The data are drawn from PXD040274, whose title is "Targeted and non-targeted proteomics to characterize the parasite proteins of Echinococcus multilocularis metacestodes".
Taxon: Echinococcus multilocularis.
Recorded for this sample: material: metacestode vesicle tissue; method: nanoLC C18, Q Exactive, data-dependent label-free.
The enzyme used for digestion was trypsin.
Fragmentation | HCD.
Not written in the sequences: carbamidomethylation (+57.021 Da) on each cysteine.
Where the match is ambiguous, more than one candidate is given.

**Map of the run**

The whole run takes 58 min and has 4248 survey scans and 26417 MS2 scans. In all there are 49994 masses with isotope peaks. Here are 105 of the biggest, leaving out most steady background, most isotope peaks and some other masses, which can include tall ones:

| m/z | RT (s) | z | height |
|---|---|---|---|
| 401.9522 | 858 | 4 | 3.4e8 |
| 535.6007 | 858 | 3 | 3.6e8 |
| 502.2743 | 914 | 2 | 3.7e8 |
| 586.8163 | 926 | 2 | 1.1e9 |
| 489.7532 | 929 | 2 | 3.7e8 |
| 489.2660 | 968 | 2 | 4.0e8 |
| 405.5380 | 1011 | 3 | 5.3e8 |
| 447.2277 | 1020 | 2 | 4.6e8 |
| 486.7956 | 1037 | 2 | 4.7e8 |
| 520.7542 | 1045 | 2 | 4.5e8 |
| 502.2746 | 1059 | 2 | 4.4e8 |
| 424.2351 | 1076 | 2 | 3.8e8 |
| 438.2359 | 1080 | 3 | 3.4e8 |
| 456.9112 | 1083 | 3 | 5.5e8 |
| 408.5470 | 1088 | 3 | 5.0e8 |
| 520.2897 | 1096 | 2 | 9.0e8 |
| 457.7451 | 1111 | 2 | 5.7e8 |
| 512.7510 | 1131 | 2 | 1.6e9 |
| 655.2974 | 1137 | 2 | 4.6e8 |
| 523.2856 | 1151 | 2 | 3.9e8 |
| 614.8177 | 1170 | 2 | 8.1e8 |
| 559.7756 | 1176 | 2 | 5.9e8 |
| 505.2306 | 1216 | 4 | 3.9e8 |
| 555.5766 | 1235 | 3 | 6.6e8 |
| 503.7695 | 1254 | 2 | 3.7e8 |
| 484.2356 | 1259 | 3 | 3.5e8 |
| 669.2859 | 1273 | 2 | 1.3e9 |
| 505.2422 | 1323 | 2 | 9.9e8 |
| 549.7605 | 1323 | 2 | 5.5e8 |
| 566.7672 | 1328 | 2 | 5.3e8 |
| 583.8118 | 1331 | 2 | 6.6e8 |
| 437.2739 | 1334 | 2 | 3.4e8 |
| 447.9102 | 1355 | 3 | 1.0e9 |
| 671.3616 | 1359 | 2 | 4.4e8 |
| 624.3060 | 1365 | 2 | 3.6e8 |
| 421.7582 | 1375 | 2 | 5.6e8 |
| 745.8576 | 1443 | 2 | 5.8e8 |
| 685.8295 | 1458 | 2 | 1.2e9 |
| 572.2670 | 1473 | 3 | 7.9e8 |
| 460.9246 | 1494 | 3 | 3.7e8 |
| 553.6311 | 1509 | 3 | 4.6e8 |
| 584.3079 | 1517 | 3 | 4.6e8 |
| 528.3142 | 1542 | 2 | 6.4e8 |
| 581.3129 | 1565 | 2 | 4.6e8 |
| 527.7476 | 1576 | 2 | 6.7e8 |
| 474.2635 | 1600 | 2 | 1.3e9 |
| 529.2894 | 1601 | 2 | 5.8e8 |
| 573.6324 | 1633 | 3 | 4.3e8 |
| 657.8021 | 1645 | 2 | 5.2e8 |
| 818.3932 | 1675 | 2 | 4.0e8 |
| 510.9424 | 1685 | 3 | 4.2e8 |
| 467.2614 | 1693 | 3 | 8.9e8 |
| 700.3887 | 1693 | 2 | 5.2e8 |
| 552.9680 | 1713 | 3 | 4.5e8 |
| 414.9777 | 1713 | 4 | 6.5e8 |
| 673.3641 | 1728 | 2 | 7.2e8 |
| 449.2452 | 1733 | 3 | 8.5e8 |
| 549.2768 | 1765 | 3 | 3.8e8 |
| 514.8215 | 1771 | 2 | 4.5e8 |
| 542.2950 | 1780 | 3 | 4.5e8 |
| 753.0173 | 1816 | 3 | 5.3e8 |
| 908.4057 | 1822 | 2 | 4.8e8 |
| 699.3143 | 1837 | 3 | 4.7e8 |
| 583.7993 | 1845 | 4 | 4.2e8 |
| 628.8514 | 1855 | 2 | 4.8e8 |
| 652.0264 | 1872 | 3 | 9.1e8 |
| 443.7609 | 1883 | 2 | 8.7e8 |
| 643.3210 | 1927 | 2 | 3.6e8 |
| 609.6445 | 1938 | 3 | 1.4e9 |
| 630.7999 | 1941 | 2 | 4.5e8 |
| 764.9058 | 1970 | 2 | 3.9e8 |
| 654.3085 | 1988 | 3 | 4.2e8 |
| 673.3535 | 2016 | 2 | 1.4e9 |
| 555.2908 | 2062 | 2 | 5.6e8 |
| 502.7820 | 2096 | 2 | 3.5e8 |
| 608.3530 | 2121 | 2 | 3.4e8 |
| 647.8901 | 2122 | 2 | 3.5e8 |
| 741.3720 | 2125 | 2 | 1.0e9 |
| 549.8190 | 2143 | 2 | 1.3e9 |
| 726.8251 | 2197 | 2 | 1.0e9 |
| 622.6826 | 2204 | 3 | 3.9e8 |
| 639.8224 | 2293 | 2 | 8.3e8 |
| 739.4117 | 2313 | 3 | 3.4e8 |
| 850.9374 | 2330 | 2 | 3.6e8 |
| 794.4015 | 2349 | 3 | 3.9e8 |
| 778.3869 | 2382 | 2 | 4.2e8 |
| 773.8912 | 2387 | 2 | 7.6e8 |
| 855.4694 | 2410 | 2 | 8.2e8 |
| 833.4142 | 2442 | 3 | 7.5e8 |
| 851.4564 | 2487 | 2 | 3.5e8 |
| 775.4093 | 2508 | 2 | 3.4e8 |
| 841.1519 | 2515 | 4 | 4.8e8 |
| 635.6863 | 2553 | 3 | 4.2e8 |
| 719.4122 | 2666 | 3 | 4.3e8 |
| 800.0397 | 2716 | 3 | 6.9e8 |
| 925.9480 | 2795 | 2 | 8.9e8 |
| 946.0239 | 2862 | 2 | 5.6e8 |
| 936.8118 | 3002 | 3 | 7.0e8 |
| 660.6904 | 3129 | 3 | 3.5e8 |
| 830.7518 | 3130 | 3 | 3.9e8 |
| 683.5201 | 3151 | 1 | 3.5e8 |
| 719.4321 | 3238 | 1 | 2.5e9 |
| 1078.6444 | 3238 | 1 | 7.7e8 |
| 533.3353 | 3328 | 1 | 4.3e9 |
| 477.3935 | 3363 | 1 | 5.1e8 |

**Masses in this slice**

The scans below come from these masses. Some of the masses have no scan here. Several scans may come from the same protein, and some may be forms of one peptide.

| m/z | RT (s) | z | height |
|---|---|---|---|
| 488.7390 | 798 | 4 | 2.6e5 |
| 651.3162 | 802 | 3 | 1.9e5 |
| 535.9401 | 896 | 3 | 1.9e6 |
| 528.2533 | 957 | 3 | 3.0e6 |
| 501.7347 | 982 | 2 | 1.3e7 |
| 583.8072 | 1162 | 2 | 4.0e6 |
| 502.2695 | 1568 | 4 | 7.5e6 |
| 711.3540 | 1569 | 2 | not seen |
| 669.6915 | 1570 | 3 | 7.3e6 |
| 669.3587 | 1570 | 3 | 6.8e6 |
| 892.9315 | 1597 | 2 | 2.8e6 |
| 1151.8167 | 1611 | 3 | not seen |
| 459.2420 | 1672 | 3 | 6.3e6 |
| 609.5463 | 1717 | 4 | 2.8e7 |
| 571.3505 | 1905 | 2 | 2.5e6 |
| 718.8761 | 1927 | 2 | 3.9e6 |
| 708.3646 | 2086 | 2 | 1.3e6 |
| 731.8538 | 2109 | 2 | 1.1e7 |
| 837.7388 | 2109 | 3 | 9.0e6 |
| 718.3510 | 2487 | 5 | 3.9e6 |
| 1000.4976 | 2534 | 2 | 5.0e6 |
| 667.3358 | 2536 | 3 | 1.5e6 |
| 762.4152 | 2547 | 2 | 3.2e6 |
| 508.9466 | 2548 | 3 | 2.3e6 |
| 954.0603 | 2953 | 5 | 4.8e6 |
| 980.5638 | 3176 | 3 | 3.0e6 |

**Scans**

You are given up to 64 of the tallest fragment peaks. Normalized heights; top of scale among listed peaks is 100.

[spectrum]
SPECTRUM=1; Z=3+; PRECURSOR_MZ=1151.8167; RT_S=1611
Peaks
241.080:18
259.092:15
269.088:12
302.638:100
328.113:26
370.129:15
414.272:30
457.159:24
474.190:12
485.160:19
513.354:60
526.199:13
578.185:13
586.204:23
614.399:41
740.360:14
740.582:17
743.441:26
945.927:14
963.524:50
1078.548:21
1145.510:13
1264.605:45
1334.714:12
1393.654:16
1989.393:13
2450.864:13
ID: SEGNNEEELGGTPDDEEEQEGEDGYETPLKR at M+1 (prob. 55%)
From: Tissue type plasminogen activator (EmuJ_000096600, A0A087VYK7), if the peptide is right
Identified fragments:
* 513.354 = y4
* 614.399 = y5 +T
* 743.441 = y6 +E
* 963.524 = y8 +GY
* 1078.548 = y9 +D
* 1264.605 = y11 +GE
* 1393.654 = y12 +E
* 945.927 = y16-H2O(2+)
* 370.129 = b4-H2O
* 485.160 = b5-NH3
* 241.080 = internal EE-H2O
* 259.092 = internal EE
* 328.113 = internal PDD

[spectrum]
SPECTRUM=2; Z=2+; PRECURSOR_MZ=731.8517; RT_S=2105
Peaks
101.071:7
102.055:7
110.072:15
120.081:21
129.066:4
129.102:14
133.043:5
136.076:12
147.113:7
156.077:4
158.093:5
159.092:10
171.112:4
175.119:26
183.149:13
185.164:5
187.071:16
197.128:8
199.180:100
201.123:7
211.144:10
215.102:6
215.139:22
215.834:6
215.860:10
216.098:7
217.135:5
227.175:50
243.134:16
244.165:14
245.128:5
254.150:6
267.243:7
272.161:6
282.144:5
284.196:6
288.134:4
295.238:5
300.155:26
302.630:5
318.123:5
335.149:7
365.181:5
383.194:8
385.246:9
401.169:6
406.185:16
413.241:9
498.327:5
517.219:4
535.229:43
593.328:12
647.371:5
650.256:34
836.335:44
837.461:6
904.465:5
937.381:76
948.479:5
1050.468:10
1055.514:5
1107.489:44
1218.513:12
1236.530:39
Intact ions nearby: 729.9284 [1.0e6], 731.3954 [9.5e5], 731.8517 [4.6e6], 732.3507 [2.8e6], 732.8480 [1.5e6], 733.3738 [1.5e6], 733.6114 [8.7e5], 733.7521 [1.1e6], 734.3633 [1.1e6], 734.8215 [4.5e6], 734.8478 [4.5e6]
ID: LLEGLTWDEACR (prob. 99%)
From: Adducin related protein (EmuJ_000830600, A0A068YEQ8)
Identified fragments:
* 175.119 = y1 +R
* 335.149 = y2 +C
* 406.185 = y3 +A
* 535.229 = y4 +E
* 650.256 = y5 +D
* 836.335 = y6 +W
* 937.381 = y7 +T
* 1050.468 = y8 +L
* 1107.489 = y9 +G
* 1236.530 = y10 +E
* 227.175 = b2 +LL
* 413.241 = b4 +EG
* 158.093 = y1-NH3
* 318.123 = y2-NH3
* 517.219 = y4-H2O
* 1218.513 = y10-H2O
* 199.180 = a2
* 385.246 = a4
* 171.112 = internal GL
* 187.071 = internal EG
* 197.128 = internal LT-H2O
* 215.139 = internal LT
* 243.134 = internal LE
* 254.150 = internal GLT-H2O
* 272.161 = internal GLT
* 282.144 = internal LEG-H2O
* 288.134 = internal TW
* 300.155 = internal LEG
* 102.055 = immonium E
* 133.043 = immonium C(cam)
* 159.092 = immonium W

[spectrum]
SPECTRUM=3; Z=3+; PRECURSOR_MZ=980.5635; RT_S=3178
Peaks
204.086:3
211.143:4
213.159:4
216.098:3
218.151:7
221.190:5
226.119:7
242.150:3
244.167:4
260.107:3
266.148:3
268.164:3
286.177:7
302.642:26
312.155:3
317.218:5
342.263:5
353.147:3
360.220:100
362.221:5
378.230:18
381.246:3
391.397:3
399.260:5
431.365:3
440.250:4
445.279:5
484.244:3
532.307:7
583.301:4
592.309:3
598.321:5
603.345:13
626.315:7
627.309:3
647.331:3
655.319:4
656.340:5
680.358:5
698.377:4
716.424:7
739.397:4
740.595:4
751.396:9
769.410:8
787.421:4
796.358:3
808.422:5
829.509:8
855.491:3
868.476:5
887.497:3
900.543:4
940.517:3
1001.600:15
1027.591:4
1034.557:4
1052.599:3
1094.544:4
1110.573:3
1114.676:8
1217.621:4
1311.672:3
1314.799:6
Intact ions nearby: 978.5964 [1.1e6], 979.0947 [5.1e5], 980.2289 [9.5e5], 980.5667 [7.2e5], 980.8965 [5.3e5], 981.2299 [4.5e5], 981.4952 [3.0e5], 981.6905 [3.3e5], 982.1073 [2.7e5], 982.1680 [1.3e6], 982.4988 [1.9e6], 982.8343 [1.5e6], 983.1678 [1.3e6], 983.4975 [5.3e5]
ID: SVVLSETAVPSPSSGLLSLITAILASGAVAK at M+1 (prob. 90%)
From: Protein furry (A0A068Y5J8)
Identified fragments:
* 218.151 = y2 +AK
* 317.218 = y3 +V
* 445.279 = y5 +GA
* 532.307 = y6 +S
* 603.345 = y7 +A
* 716.424 = y8 +L
* 829.509 = y9 +I
* 900.543 = y10 +A
* 1001.600 = y11 +T
* 1114.676 = y12 +I
* 1314.799 = y14 +SL
* 286.177 = b3 +SVV
* 399.260 = b4 +L
* 787.421 = b8
* 268.164 = b3-H2O
* 381.246 = b4-H2O
* 698.377 = b7-H2O
* 769.410 = b8-H2O
* 868.476 = b9-H2O
* 216.098 = internal ASG
* 242.150 = internal AVA

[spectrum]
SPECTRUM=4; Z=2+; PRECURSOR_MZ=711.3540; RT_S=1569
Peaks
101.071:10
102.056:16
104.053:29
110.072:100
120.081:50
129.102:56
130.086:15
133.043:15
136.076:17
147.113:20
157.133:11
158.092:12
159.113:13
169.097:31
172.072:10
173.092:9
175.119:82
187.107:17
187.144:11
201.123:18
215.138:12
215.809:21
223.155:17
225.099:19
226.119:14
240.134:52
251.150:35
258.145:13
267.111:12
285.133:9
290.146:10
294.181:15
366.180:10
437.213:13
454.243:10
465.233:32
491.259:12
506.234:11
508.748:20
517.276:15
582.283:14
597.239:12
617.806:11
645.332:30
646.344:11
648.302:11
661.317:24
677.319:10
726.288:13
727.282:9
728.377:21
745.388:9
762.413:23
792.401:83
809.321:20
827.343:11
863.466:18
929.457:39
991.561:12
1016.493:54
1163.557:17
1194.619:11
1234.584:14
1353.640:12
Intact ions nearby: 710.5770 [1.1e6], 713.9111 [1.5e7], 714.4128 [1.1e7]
ID: VSAFSHFQNIDR at M+1 (prob. 99%)
From: Arp2/3 complex 41 kDa subunit (A0A068Y946)
Identified fragments:
* 175.119 = y1 +R
* 290.146 = y2 +D
* 517.276 = y4 +NI
* 645.332 = y5 +Q
* 792.401 = y6 +F
* 929.457 = y7 +H
* 465.233 = y7(2+)
* 1016.493 = y8 +S
* 508.748 = y8(2+)
* 1163.557 = y9 +F
* 582.283 = y9(2+)
* 617.806 = y10(2+) +A
* 661.317 = y11(2+) +S
* 187.107 = b2 +VS
* 258.145 = b3 +A
* 158.092 = y1-NH3
* 169.097 = b2-H2O
* 240.134 = b3-H2O
* 159.113 = a2
* 225.099 = internal SH
* 285.133 = internal HF
* 101.071 = immonium Q
* 110.072 = immonium H
* 120.081 = immonium F

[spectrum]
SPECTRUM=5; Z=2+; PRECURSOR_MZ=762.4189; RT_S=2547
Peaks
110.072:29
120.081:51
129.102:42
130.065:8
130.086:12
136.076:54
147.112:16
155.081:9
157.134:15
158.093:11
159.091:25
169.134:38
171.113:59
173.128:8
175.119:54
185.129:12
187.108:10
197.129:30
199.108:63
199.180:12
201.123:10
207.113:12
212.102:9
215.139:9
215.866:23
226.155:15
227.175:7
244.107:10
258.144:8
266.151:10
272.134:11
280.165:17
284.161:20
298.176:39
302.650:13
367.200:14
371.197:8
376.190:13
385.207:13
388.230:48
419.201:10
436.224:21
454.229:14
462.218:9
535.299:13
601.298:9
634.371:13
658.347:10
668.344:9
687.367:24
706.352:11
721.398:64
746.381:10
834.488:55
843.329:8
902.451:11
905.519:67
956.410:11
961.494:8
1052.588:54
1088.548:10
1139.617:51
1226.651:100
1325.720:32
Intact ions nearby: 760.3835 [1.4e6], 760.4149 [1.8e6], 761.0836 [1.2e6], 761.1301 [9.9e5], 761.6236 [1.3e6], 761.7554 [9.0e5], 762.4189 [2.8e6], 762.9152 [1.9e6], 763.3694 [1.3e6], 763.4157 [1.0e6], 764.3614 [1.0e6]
ID: TPVSSFALSVVNFR (prob. 90%)
From: Tissue type plasminogen activator (EmuJ_000096600, A0A087VYK7)
Identified fragments:
* 175.119 = y1 +R
* 535.299 = y4 +VNF
* 634.371 = y5 +V
* 721.398 = y6 +S
* 834.488 = y7 +L
* 905.519 = y8 +A
* 1052.588 = y9 +F
* 1139.617 = y10 +S
* 1226.651 = y11 +S
* 1325.720 = y12 +V
* 199.108 = b2 +TP
* 298.176 = b3 +V
* 385.207 = b4 +S
* 158.093 = y1-NH3
* 419.201 = y3-NH3
* 280.165 = b3-H2O
* 367.200 = b4-H2O
* 454.229 = b5-H2O
* 601.298 = b6-H2O
* 171.113 = a2
* 157.134 = internal AL-CO
* 169.134 = internal PV-CO
* 173.128 = internal LS-CO
* 185.129 = internal AL
* 187.108 = internal VS
* 197.129 = internal PV
* 201.123 = internal LS
* 266.151 = internal PVS-H2O
* 284.161 = internal PVS
* 120.081 = immonium F

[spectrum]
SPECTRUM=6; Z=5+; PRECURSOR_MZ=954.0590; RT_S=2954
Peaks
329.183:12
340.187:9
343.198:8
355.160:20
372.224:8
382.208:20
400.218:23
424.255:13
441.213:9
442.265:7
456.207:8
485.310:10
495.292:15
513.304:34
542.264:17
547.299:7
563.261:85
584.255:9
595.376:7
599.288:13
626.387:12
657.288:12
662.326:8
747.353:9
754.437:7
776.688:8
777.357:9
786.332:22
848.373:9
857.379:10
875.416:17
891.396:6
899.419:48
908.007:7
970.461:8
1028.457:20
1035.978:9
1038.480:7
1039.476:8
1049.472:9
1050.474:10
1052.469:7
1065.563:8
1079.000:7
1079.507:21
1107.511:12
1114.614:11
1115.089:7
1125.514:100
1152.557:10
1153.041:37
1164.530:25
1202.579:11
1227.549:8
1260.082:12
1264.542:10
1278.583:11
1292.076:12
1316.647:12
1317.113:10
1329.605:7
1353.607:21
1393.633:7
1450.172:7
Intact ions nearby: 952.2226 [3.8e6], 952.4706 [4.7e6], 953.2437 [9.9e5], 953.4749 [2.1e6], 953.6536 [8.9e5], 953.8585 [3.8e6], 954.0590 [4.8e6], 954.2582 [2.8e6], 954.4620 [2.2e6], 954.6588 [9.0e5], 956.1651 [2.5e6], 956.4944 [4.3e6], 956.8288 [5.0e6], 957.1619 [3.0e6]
ID: not identified

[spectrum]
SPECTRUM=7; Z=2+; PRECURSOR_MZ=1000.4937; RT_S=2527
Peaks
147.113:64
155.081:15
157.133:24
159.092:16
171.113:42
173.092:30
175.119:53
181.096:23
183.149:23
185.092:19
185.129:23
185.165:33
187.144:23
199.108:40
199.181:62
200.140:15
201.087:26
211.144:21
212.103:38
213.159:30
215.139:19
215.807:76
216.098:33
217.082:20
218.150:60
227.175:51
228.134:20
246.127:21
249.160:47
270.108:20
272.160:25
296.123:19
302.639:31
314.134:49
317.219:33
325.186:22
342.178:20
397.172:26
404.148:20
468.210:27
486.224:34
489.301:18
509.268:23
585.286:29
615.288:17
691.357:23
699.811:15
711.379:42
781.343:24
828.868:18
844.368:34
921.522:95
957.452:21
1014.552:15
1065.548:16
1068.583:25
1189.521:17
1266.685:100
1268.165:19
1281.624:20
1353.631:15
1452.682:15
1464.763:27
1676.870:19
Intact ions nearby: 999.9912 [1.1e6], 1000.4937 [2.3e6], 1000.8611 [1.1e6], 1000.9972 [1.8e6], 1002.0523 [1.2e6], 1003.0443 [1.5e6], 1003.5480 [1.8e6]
ID: TDSSSGPTPTFPLPYYLR at M+1 (prob. 90%)
From: Tissue type plasminogen activator (EmuJ_000096600, A0A087VYK7)
Identified fragments:
* 175.119 = y1 +R
* 711.379 = y5
* 921.522 = y7 +PL
* 1068.583 = y8 +F
* 1266.685 = y10 +PT
* 1464.763 = y12 +PT
* 217.082 = b2 +TD

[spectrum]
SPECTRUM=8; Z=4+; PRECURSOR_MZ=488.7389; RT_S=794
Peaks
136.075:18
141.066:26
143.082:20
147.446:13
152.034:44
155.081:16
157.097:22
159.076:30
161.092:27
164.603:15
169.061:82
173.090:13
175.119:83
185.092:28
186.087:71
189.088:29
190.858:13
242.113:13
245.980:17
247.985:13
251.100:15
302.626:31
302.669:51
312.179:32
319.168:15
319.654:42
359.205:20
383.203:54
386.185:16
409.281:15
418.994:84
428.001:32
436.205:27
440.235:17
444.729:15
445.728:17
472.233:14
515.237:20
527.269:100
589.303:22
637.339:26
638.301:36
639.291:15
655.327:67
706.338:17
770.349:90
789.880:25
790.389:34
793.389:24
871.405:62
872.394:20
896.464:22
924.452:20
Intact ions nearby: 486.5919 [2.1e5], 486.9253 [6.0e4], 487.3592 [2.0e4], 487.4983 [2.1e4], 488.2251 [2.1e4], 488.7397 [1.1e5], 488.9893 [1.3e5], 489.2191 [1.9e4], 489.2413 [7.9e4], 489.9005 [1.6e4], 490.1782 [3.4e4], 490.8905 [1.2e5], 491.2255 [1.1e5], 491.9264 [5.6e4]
ID: GQTSPRPGAASATDQSQHR (prob. 99%)
From: Protein furry (A0A068Y5J8)
Identified fragments:
* 175.119 = y1 +R
* 312.179 = y2 +H
* 440.235 = y3 +Q
* 527.269 = y4 +S
* 655.327 = y5 +Q
* 770.349 = y6 +D
* 871.405 = y7 +T
* 436.205 = y7(2+)
* 515.237 = y9(2+) +SA
* 789.880 = y15(2+)
* 186.087 = b2 +GQ
* 638.301 = y5-NH3
* 319.168 = y5-H2O(2+)
* 319.654 = y5-NH3(2+)
* 169.061 = b2-NH3
* 141.066 = internal AS-H2O
* 143.082 = internal AA
* 155.081 = internal PG
* 157.097 = internal SP-CO
* 159.076 = internal AS
* 161.092 = internal TS-CO
* 173.090 = internal AT
* 185.092 = internal SP
* 189.088 = internal TS

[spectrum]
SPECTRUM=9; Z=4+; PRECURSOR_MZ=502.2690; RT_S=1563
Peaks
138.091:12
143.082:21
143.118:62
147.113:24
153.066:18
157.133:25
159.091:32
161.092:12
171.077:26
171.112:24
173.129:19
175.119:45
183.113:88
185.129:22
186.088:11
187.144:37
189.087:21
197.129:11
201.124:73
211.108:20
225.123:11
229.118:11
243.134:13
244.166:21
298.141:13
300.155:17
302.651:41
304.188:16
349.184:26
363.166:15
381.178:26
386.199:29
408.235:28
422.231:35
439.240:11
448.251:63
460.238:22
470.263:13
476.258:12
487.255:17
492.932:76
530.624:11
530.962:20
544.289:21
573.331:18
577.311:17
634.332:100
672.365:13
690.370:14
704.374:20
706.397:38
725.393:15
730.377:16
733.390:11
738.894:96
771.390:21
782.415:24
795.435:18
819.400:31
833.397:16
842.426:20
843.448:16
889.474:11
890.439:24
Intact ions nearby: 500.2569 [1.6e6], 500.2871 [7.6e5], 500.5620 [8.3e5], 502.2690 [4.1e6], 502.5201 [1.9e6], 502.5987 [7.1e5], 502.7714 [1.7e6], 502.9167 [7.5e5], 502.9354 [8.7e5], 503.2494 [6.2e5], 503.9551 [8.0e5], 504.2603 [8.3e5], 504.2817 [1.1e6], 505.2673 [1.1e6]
ID: EVSTLPGRQPVAHWVSSR (prob. 99%)
From: Adducin related protein (EmuJ_000830600, A0A068YEQ8)
Identified fragments:
* 175.119 = y1 +R
* 349.184 = y3 +SS
* 448.251 = y4 +V
* 634.332 = y5 +W
* 771.390 = y6 +H
* 386.199 = y6(2+)
* 842.426 = y7 +A
* 690.370 = y12(2+)
* 738.894 = y13(2+) +P
* 492.932 = y13(3+)
* 795.435 = y14(2+) +L
* 530.624 = y14(3+)
* 889.474 = y16(2+) +ST
* 229.118 = b2 +EV
* 730.377 = y13-NH3(2+)
* 211.108 = b2-H2O
* 298.141 = b3-H2O
* 201.124 = a2
* 143.118 = internal VA-CO
* 161.092 = internal ST-CO
* 171.077 = internal ST-H2O
* 171.112 = internal VA
* 189.087 = internal ST
* 197.129 = internal PV
* 439.240 = internal PGRQ
* 159.091 = immonium W
* 530.962 = y14(3+) M+1

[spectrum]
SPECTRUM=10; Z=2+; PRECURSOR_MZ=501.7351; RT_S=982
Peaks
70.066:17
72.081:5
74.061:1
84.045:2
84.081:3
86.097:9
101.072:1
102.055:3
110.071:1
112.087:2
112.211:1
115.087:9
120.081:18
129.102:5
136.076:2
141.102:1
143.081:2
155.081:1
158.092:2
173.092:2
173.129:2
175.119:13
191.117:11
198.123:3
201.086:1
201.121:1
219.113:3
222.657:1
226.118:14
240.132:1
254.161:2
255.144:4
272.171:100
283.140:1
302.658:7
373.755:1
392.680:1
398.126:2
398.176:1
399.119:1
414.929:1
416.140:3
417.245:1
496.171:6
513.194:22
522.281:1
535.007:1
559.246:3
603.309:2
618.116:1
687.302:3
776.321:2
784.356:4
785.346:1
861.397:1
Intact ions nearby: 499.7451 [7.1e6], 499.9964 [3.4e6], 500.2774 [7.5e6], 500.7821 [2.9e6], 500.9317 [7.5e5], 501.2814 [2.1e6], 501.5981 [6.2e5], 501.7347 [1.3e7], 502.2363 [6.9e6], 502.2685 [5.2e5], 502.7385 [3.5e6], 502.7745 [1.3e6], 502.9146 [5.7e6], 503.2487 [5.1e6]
ID: FAPQGDDPR (prob. 99%)
From: Adducin related protein (EmuJ_000830600, A0A068YEQ8)
Identified fragments:
* 175.119 = y1 +R
* 272.171 = y2 +P
* 559.246 = y5 +GDD
* 687.302 = y6 +Q
* 784.356 = y7 +P
* 392.680 = y7(2+)
* 219.113 = b2 +FA
* 158.092 = y1-NH3
* 254.161 = y2-H2O
* 255.144 = y2-NH3
* 191.117 = a2
* 198.123 = internal PQ-CO
* 226.118 = internal PQ
* 283.140 = internal PQG
* 416.140 = internal QGDD
* 513.194 = internal PQGDD
* 70.066 = immonium P
* 84.045 = immonium Q-NH3
* 101.072 = immonium Q
* 112.087 = immonium R-NH3
* 120.081 = immonium F

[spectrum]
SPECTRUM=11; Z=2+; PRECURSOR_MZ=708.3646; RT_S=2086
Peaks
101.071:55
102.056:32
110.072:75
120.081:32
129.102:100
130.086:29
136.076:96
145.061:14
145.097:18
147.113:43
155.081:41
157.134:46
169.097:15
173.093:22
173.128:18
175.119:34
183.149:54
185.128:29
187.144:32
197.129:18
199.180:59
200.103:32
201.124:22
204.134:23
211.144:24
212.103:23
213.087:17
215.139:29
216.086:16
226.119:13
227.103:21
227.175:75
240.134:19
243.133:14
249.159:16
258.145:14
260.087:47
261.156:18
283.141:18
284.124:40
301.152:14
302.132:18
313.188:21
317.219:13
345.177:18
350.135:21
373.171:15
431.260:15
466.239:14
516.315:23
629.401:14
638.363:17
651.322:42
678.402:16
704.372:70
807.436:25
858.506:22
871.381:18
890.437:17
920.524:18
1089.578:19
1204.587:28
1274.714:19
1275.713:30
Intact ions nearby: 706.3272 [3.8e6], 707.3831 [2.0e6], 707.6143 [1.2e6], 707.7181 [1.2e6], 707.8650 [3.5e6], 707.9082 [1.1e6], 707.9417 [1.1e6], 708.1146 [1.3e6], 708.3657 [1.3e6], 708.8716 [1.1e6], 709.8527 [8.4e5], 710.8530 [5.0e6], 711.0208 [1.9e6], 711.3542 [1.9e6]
ID: TAPGGILADDMGLGK (prob. 70%); else LPPDFDALDVANK at M+1 (prob. 15%)
The evidence is split between these peptides.
From: DNA excision repair protein ERCC 6 (EmuJ_000704200, A0A068YB32), if the peptide is right
Identified fragments (top candidate):
* 147.113 = y1 +K
* 204.134 = y2 +G
* 317.219 = y3 +L
* 173.093 = b2 +TA
* 129.102 = y1-H2O
* 130.086 = y1-NH3
* 155.081 = b2-H2O
* 145.097 = a2

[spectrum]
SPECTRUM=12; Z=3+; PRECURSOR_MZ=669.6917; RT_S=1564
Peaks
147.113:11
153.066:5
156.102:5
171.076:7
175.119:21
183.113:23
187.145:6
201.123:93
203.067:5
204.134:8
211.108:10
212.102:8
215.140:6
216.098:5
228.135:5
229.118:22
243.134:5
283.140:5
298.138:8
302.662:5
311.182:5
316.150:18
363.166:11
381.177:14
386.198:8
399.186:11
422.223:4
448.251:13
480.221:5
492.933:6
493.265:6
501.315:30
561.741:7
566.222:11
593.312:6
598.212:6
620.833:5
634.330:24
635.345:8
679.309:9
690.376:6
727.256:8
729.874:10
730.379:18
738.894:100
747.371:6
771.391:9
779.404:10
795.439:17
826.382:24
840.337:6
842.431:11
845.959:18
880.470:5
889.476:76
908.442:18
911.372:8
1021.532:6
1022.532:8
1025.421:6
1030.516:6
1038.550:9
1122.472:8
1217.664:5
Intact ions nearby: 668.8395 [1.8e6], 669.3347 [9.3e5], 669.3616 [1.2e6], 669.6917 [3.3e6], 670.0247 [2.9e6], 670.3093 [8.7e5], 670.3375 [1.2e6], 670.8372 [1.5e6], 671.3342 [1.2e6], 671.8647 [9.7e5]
ID: EVSTLPGRQPVAHWVSSR at M+1 (prob. 99%)
From: Adducin related protein (EmuJ_000830600, A0A068YEQ8)
Identified fragments:
* 175.119 = y1 +R
* 448.251 = y4 +VSS
* 634.330 = y5 +W
* 771.391 = y6 +H
* 386.198 = y6(2+)
* 842.431 = y7 +A
* 1038.550 = y9 +PV
* 738.894 = y13(2+)
* 795.439 = y14(2+) +L
* 845.959 = y15(2+) +T
* 889.476 = y16(2+) +S
* 229.118 = b2 +EV
* 316.150 = b3 +S
* 730.379 = y13-NH3(2+)
* 880.470 = y16-H2O(2+)
* 211.108 = b2-H2O
* 298.138 = b3-H2O
* 399.186 = b4-H2O
* 1217.664 = b12-H2O
* 201.123 = a2
* 187.145 = internal TL-CO
* 215.140 = internal TL
* 311.182 = internal PGR
* 690.376 = internal PVAHWV

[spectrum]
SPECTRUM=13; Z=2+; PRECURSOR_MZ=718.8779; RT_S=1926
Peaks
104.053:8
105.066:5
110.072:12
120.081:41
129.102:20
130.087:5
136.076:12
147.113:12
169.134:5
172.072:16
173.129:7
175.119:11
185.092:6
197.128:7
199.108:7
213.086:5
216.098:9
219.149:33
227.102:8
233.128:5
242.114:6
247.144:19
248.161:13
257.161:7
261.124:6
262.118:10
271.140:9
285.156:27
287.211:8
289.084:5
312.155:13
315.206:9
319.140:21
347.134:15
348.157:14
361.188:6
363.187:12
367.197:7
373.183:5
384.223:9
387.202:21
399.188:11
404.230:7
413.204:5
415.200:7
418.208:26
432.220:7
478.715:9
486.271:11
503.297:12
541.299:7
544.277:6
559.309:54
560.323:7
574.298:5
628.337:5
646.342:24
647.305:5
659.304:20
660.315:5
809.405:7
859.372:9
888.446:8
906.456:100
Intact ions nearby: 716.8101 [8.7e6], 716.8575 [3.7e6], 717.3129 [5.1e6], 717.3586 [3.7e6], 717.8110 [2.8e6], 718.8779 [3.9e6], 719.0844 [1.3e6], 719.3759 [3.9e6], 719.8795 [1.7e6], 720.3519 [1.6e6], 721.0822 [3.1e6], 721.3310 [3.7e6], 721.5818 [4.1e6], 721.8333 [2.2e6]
ID: VFNGIPYSPVDTK (prob. 99%)
From: Endoplasmic reticulum oxidoreductin 1 (EmuJ_000245100, A0A087W1W7)
Identified fragments:
* 147.113 = y1 +K
* 248.161 = y2 +T
* 363.187 = y3 +D
* 559.309 = y5 +PV
* 646.342 = y6 +S
* 809.405 = y7 +Y
* 906.456 = y8 +P
* 247.144 = b2 +VF
* 361.188 = b3 +N
* 418.208 = b4 +G
* 129.102 = y1-H2O
* 130.087 = y1-NH3
* 541.299 = y5-H2O
* 888.446 = y8-H2O
* 219.149 = a2
* 169.134 = internal PV-CO
* 172.072 = internal NG
* 185.092 = internal SP
* 197.128 = internal PV
* 233.128 = internal PY-CO
* 261.124 = internal PY
* 262.118 = internal FN
* 285.156 = internal NGI
* 312.155 = internal PVD
* 319.140 = internal FNG
* 348.157 = internal PYS
* 399.188 = internal SPVD
* 413.204 = internal PVDT
* 432.220 = internal FNGI
* 544.277 = internal PYSPV
* 659.304 = internal PYSPVD
* 120.081 = immonium F
* 136.076 = immonium Y

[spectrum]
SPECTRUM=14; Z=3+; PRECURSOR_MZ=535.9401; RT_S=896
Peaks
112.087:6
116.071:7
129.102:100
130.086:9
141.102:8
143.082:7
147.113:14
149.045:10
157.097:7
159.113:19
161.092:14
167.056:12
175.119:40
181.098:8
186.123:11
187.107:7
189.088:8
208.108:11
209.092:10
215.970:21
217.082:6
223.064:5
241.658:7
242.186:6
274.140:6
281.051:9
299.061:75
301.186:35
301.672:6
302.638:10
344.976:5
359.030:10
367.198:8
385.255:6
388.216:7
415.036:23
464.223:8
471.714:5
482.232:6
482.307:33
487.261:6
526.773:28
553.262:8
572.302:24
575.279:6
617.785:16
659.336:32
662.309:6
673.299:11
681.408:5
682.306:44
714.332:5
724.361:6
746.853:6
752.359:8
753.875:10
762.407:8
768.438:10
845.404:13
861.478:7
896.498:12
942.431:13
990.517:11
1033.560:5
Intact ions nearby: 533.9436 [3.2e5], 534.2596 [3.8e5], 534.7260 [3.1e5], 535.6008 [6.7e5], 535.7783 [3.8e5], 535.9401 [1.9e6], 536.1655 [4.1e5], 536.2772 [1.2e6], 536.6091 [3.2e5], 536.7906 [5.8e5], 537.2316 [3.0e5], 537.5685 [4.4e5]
ID: TSQQQHQSAQPPLR (prob. 95%)
From: DFDF motif (EmuJ_000721800, A0A068Y563)
Identified fragments:
* 175.119 = y1 +R
* 385.255 = y3 +PL
* 482.307 = y4 +P
* 241.658 = y4(2+)
* 681.408 = y6 +AQ
* 768.438 = y7 +S
* 896.498 = y8 +Q
* 1033.560 = y9 +H
* 189.088 = b2 +TS
* 572.302 = y10-H2O(2+)
* 161.092 = a2
* 112.087 = immonium R-NH3

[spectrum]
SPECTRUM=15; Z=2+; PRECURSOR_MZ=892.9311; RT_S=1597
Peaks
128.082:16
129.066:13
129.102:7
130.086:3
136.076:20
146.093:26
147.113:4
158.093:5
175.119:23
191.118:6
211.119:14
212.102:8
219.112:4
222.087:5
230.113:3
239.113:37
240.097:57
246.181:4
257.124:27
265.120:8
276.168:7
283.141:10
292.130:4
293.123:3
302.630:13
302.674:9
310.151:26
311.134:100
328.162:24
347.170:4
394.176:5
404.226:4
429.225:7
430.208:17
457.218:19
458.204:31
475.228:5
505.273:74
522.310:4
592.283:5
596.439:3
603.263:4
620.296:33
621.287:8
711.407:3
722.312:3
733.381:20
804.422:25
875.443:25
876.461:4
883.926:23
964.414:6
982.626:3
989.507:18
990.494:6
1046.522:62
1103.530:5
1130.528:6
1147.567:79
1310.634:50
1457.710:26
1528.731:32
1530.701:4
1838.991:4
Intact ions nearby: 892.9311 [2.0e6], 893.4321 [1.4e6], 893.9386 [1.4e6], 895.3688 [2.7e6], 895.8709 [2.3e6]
ID: QQAFYTGNAAIDTQTR (prob. 99%)
From: Endoplasmic reticulum oxidoreductin 1 (EmuJ_000245100, A0A087W1W7)
Identified fragments:
* 175.119 = y1 +R
* 276.168 = y2 +T
* 404.226 = y3 +Q
* 505.273 = y4 +T
* 620.296 = y5 +D
* 733.381 = y6 +I
* 804.422 = y7 +A
* 875.443 = y8 +A
* 989.507 = y9 +N
* 1046.522 = y10 +G
* 1147.567 = y11 +T
* 1310.634 = y12 +Y
* 1457.710 = y13 +F
* 1528.731 = y14 +A
* 257.124 = b2 +QQ
* 328.162 = b3 +A
* 475.228 = b4 +F
* 158.093 = y1-NH3
* 603.263 = y5-NH3
* 429.225 = y8-H2O(2+)
* 1130.528 = y11-NH3
* 239.113 = b2-H2O
* 240.097 = b2-NH3
* 310.151 = b3-H2O
* 311.134 = b3-NH3
* 457.218 = b4-H2O
* 458.204 = b4-NH3
* 722.312 = b6-NH3
* 964.414 = b9-NH3
* 883.926 = p-H2O(2+)
* 191.118 = internal AF-CO
* 212.102 = internal TQ-H2O
* 219.112 = internal AF
* 230.113 = internal TQ
* 265.120 = internal YT
* 347.170 = internal QAF
* 136.076 = immonium Y

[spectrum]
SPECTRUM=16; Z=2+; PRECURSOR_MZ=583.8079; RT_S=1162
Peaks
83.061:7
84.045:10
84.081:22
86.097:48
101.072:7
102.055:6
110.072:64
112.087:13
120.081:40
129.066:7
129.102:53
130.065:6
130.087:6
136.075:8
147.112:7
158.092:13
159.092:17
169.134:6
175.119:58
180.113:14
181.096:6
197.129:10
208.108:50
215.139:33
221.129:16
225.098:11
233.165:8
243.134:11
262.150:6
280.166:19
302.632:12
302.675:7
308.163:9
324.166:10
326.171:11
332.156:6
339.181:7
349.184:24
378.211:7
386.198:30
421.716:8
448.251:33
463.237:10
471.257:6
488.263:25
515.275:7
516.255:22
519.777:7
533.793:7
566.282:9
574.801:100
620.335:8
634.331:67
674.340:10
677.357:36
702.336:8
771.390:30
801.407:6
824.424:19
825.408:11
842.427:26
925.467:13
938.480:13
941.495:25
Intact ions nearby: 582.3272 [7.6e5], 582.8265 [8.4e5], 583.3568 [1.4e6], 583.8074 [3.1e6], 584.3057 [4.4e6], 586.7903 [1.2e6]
Relative to scan 9, the neutral mass is about 839.45 Da lighter. The peaks in common include that scan's y1, y3, y4, y5, y6, y6(2+) and y7.
ID: QPVAHWVSSR (prob. 99%)
From: Adducin related protein (EmuJ_000830600, A0A068YEQ8)
Identified fragments:
* 175.119 = y1 +R
* 262.150 = y2 +S
* 349.184 = y3 +S
* 448.251 = y4 +V
* 634.331 = y5 +W
* 771.390 = y6 +H
* 386.198 = y6(2+)
* 842.427 = y7 +A
* 421.716 = y7(2+)
* 941.495 = y8 +V
* 519.777 = y9(2+) +P
* 158.092 = y1-NH3
* 332.156 = y3-NH3
* 824.424 = y7-H2O
* 825.408 = y7-NH3
* 208.108 = b2-H2O
* 308.163 = b3-NH3
* 378.211 = b4-H2O
* 515.275 = b5-H2O
* 516.255 = b5-NH3
* 702.336 = b6-NH3
* 801.407 = b7-NH3
* 101.072 = a1
* 574.801 = p-H2O(2+)
* 169.134 = internal PV-CO
* 197.129 = internal PV
* 84.045 = immonium Q-NH3
* 110.072 = immonium H
* 112.087 = immonium R-NH3
* 159.092 = immonium W

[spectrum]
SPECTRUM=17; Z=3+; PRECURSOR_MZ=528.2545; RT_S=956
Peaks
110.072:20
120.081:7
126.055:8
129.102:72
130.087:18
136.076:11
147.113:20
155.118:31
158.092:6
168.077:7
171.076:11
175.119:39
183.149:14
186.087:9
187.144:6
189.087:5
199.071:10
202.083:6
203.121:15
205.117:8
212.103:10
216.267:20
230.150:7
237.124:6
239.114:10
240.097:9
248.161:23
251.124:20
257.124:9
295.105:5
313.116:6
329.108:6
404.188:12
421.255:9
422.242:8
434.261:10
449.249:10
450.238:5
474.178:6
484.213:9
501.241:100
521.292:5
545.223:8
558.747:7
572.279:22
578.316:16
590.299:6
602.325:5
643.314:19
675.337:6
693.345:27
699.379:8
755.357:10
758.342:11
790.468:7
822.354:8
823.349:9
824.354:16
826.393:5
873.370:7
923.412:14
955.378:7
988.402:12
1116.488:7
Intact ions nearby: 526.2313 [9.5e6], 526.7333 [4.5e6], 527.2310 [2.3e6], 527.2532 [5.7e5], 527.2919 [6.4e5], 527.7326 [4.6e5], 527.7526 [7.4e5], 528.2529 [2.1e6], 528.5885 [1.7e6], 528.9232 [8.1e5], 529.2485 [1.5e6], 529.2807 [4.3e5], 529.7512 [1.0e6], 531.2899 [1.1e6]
ID: QGAPIKDDDAAPNDR (prob. 99%)
From: Protein furry (A0A068Y5J8)
Identified fragments:
* 175.119 = y1 +R
* 404.188 = y3 +ND
* 501.241 = y4 +P
* 251.124 = y4(2+)
* 572.279 = y5 +A
* 643.314 = y6 +A
* 758.342 = y7 +D
* 873.370 = y8 +D
* 988.402 = y9 +D
* 1116.488 = y10 +K
* 558.747 = y10(2+)
* 186.087 = b2 +QG
* 257.124 = b3 +A
* 484.213 = y4-NH3
* 168.077 = b2-H2O
* 239.114 = b3-H2O
* 240.097 = b3-NH3
* 449.249 = b5-H2O
* 450.238 = b5-NH3
* 923.412 = b9-NH3
* 158.092 = a2
* 212.103 = internal PN

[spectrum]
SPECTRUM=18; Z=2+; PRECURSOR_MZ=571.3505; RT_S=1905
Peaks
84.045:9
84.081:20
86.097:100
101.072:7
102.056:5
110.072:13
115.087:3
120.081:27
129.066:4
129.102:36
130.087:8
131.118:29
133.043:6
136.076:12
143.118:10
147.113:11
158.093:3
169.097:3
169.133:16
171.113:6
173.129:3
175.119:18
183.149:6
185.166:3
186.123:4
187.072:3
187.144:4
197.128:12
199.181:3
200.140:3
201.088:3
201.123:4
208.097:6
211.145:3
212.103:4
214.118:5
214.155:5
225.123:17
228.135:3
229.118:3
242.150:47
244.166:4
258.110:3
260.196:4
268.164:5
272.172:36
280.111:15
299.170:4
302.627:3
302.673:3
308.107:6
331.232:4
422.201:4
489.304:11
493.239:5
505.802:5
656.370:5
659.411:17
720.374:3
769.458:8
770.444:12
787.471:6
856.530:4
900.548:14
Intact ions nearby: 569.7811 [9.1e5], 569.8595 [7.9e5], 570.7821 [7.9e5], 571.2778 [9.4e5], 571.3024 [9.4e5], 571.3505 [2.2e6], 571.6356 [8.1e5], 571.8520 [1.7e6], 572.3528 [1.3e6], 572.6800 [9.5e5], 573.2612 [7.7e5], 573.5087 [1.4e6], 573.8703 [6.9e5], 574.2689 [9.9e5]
ID: LQIQGIGTALK (prob. 99%)
From: Endoplasmic reticulum oxidoreductin 1 (EmuJ_000245100, A0A087W1W7)
Identified fragments:
* 147.113 = y1 +K
* 260.196 = y2 +L
* 331.232 = y3 +A
* 489.304 = y5 +GT
* 659.411 = y7 +GI
* 787.471 = y8 +Q
* 900.548 = y9 +I
* 242.150 = b2 +LQ
* 129.102 = y1-H2O
* 130.087 = y1-NH3
* 769.458 = y8-H2O
* 770.444 = y8-NH3
* 505.802 = y10-H2O(2+)
* 225.123 = b2-NH3
* 214.155 = a2
* 143.118 = internal GI-CO
* 171.113 = internal GI
* 228.135 = internal GIG
* 299.170 = internal IQG
* 84.045 = immonium Q-NH3
* 84.081 = immonium K-NH3
* 86.097 = immonium L/I
* 101.072 = immonium Q

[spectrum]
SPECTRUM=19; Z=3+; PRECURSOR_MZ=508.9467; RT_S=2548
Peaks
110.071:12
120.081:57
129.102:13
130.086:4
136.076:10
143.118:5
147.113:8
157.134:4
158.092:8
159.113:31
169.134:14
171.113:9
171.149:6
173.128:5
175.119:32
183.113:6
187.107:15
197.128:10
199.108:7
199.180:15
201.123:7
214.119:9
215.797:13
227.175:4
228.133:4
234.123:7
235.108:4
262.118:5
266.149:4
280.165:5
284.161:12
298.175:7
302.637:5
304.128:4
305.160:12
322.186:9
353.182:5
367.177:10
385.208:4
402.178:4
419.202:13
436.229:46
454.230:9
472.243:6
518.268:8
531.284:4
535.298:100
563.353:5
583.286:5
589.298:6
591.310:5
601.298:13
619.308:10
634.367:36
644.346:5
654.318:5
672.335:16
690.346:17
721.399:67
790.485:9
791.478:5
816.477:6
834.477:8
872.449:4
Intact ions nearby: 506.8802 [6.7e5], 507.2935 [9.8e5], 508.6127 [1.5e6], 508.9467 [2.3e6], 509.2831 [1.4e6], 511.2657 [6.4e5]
ID: TPVSSFALSVVNFR at M+1 (prob. 99%)
From: Tissue type plasminogen activator (EmuJ_000096600, A0A087VYK7)
Identified fragments:
* 175.119 = y1 +R
* 322.186 = y2 +F
* 436.229 = y3 +N
* 535.298 = y4 +V
* 634.367 = y5 +V
* 721.399 = y6 +S
* 834.477 = y7 +L
* 199.108 = b2 +TP
* 298.175 = b3 +V
* 385.208 = b4 +S
* 472.243 = b5 +S
* 619.308 = b6 +F
* 690.346 = b7 +A
* 158.092 = y1-NH3
* 305.160 = y2-NH3
* 419.202 = y3-NH3
* 518.268 = y4-NH3
* 816.477 = y7-H2O
* 280.165 = b3-H2O
* 454.230 = b5-H2O
* 601.298 = b6-H2O
* 672.335 = b7-H2O
* 872.449 = b9-H2O
* 171.113 = a2
* 591.310 = a6
* 159.113 = internal VS-CO
* 169.134 = internal PV-CO
* 173.128 = internal LS-CO
* 183.113 = internal LS-H2O
* 187.107 = internal VS
* 197.128 = internal PV
* 201.123 = internal LS
* 214.119 = internal VN
* 234.123 = internal NF-CO
* 235.108 = internal SF
* 262.118 = internal NF
* 266.149 = internal PVS-H2O
* 284.161 = internal PVS
* 589.298 = internal PVSSFA
* 120.081 = immonium F

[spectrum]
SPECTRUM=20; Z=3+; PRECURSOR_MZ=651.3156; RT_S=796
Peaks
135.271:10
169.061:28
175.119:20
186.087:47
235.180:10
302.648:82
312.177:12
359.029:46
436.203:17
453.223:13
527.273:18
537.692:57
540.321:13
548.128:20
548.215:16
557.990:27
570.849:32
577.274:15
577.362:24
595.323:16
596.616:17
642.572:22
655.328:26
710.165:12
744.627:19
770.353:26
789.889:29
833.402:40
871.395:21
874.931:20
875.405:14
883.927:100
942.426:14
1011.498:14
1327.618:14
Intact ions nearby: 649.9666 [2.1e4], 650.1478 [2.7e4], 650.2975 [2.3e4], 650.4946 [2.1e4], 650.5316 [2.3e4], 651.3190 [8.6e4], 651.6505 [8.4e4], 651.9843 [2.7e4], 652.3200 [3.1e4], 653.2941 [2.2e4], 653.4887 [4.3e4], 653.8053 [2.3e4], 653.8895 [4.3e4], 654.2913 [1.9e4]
Same neutral mass as scan 8, in a different charge state and at about the same time. Shared peaks include scan 8's y1, y2, y4, y5, y6, y7, y7(2+) and y15(2+).
ID: GQTSPRPGAASATDQSQHR (prob. 99%)
From: Protein furry (A0A068Y5J8)
Identified fragments:
* 175.119 = y1 +R
* 312.177 = y2 +H
* 527.273 = y4 +SQ
* 655.328 = y5 +Q
* 770.353 = y6 +D
* 871.395 = y7 +T
* 436.203 = y7(2+)
* 942.426 = y8 +A
* 789.889 = y15(2+)
* 833.402 = y16(2+) +S
* 883.927 = y17(2+) +T
* 186.087 = b2 +GQ
* 577.274 = y11-H2O(2+)
* 874.931 = y17-H2O(2+)
* 875.405 = y17-NH3(2+)
* 169.061 = b2-NH3

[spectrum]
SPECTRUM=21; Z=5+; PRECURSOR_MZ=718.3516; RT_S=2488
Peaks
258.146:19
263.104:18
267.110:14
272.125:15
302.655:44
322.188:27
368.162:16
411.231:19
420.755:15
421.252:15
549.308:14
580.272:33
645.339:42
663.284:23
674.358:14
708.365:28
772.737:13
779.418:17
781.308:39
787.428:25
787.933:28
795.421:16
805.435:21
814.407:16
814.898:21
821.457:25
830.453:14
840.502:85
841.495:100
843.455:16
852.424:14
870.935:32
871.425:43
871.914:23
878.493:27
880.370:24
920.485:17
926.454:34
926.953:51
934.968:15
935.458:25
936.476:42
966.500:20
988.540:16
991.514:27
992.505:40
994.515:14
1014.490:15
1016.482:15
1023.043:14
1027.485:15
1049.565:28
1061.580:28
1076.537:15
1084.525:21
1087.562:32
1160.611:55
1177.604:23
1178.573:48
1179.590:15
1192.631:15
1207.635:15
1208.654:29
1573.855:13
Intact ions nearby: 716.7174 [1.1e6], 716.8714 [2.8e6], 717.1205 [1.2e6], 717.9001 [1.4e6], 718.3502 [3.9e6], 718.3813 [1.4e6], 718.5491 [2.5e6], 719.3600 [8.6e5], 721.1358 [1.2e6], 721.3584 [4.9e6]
ID: DIEDHNGVFDESQLFHEPGKEILDLKEEFR at M+2 (prob. 90%)
From: Endoplasmic reticulum oxidoreductin 1 (EmuJ_000245100, A0A087W1W7)
Identified fragments:
* 322.188 = y2 +FR
* 580.272 = y4 +EE
* 708.365 = y5 +K
* 821.457 = y6 +L
* 411.231 = y6(2+)
* 936.476 = y7 +D
* 1049.565 = y8 +L
* 1573.855 = y13
* 787.428 = y13(2+)
* 920.485 = y15(2+) +HE
* 781.308 = b7
* 880.370 = b8 +V
* 843.455 = y14-NH3(2+)
* 787.933 = y13(2+) M+1

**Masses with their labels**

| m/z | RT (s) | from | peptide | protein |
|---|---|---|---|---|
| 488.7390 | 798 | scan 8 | GQTSPRPGAASATDQSQHR | Protein furry (A0A068Y5J8) |
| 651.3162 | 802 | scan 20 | GQTSPRPGAASATDQSQHR | Protein furry (A0A068Y5J8) |
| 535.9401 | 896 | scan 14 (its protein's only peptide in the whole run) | TSQQQHQSAQPPLR | DFDF motif (A0A068Y563) (rests on one peptide) |
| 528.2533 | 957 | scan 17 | QGAPIKDDDAAPNDR | Protein furry (A0A068Y5J8) |
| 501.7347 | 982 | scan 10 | FAPQGDDPR | Adducin related protein (A0A068YEQ8) |
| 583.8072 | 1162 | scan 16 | QPVAHWVSSR | Adducin related protein (A0A068YEQ8) |
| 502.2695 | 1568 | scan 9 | EVSTLPGRQPVAHWVSSR | Adducin related protein (A0A068YEQ8) |
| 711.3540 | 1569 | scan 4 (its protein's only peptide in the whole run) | VSAFSHFQNIDR at M+1 | Arp2/3 complex 41 kDa subunit (A0A068Y946) (rests on one peptide) |
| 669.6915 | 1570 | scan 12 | EVSTLPGRQPVAHWVSSR at M+1 | Adducin related protein (A0A068YEQ8) |
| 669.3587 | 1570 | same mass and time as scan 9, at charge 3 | EVSTLPGRQPVAHWVSSR | Adducin related protein (A0A068YEQ8) |
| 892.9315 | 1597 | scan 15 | QQAFYTGNAAIDTQTR | Endoplasmic reticulum oxidoreductin 1 (A0A087W1W7) |
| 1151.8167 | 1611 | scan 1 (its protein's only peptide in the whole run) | SEGNNEEELGGTPDDEEEQEGEDGYETPLKR at M+1 (uncertain) | Tissue type plasminogen activator (A0A087VYK7), if the peptide is right (rests on one peptide) |
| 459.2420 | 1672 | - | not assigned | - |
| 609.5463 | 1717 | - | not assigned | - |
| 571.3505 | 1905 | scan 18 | LQIQGIGTALK | Endoplasmic reticulum oxidoreductin 1 (A0A087W1W7) |
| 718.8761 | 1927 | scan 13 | VFNGIPYSPVDTK | Endoplasmic reticulum oxidoreductin 1 (A0A087W1W7) |
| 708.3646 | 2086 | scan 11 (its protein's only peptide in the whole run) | TAPGGILADDMGLGK (uncertain) | DNA excision repair protein ERCC 6 (A0A068YB32), if the peptide is right (rests on one peptide) |
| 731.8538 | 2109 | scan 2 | LLEGLTWDEACR | Adducin related protein (A0A068YEQ8) |
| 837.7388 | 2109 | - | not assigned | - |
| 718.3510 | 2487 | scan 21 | DIEDHNGVFDESQLFHEPGKEILDLKEEFR at M+2 | Endoplasmic reticulum oxidoreductin 1 (A0A087W1W7) |
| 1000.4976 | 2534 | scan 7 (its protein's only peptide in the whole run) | TDSSSGPTPTFPLPYYLR at M+1 | Tissue type plasminogen activator (A0A087VYK7) (rests on one peptide) |
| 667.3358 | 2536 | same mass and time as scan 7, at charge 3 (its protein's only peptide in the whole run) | TDSSSGPTPTFPLPYYLR at M+1 | Tissue type plasminogen activator (A0A087VYK7) (rests on one peptide) |
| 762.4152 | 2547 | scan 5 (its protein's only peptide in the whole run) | TPVSSFALSVVNFR | Tissue type plasminogen activator (A0A087VYK7) (rests on one peptide) |
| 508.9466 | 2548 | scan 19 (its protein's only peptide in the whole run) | TPVSSFALSVVNFR at M+1 | Tissue type plasminogen activator (A0A087VYK7) (rests on one peptide) |
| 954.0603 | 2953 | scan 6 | not assigned | - |
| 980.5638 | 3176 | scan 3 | SVVLSETAVPSPSSGLLSLITAILASGAVAK at M+1 | Protein furry (A0A068Y5J8) |

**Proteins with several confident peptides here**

- Scans 2, 9, 10, 12 and 16: 4 peptides of Adducin related protein (EmuJ_000830600, A0A068YEQ8). These scans cover residues 532-549, 597-605 and 631-642 of its 850 residues.
- Scans 3, 8, 17 and 20: 3 peptides of Protein furry (A0A068Y5J8). These scans cover residues 620-634, 3587-3617 and 3834-3852 of its 4702 residues.
- Scans 5, 7 and 19: 2 peptides of Tissue type plasminogen activator (EmuJ_000096600, A0A087VYK7). These scans cover residues 223-236 and 668-685 of its 2234 residues. Scan 1 may belong here too.
- Scans 13, 15, 18 and 21: 4 peptides of Endoplasmic reticulum oxidoreductin 1 (EmuJ_000245100, A0A087W1W7). These scans cover residues 222-234, 327-342, 351-380 and 404-414 of its 505 residues.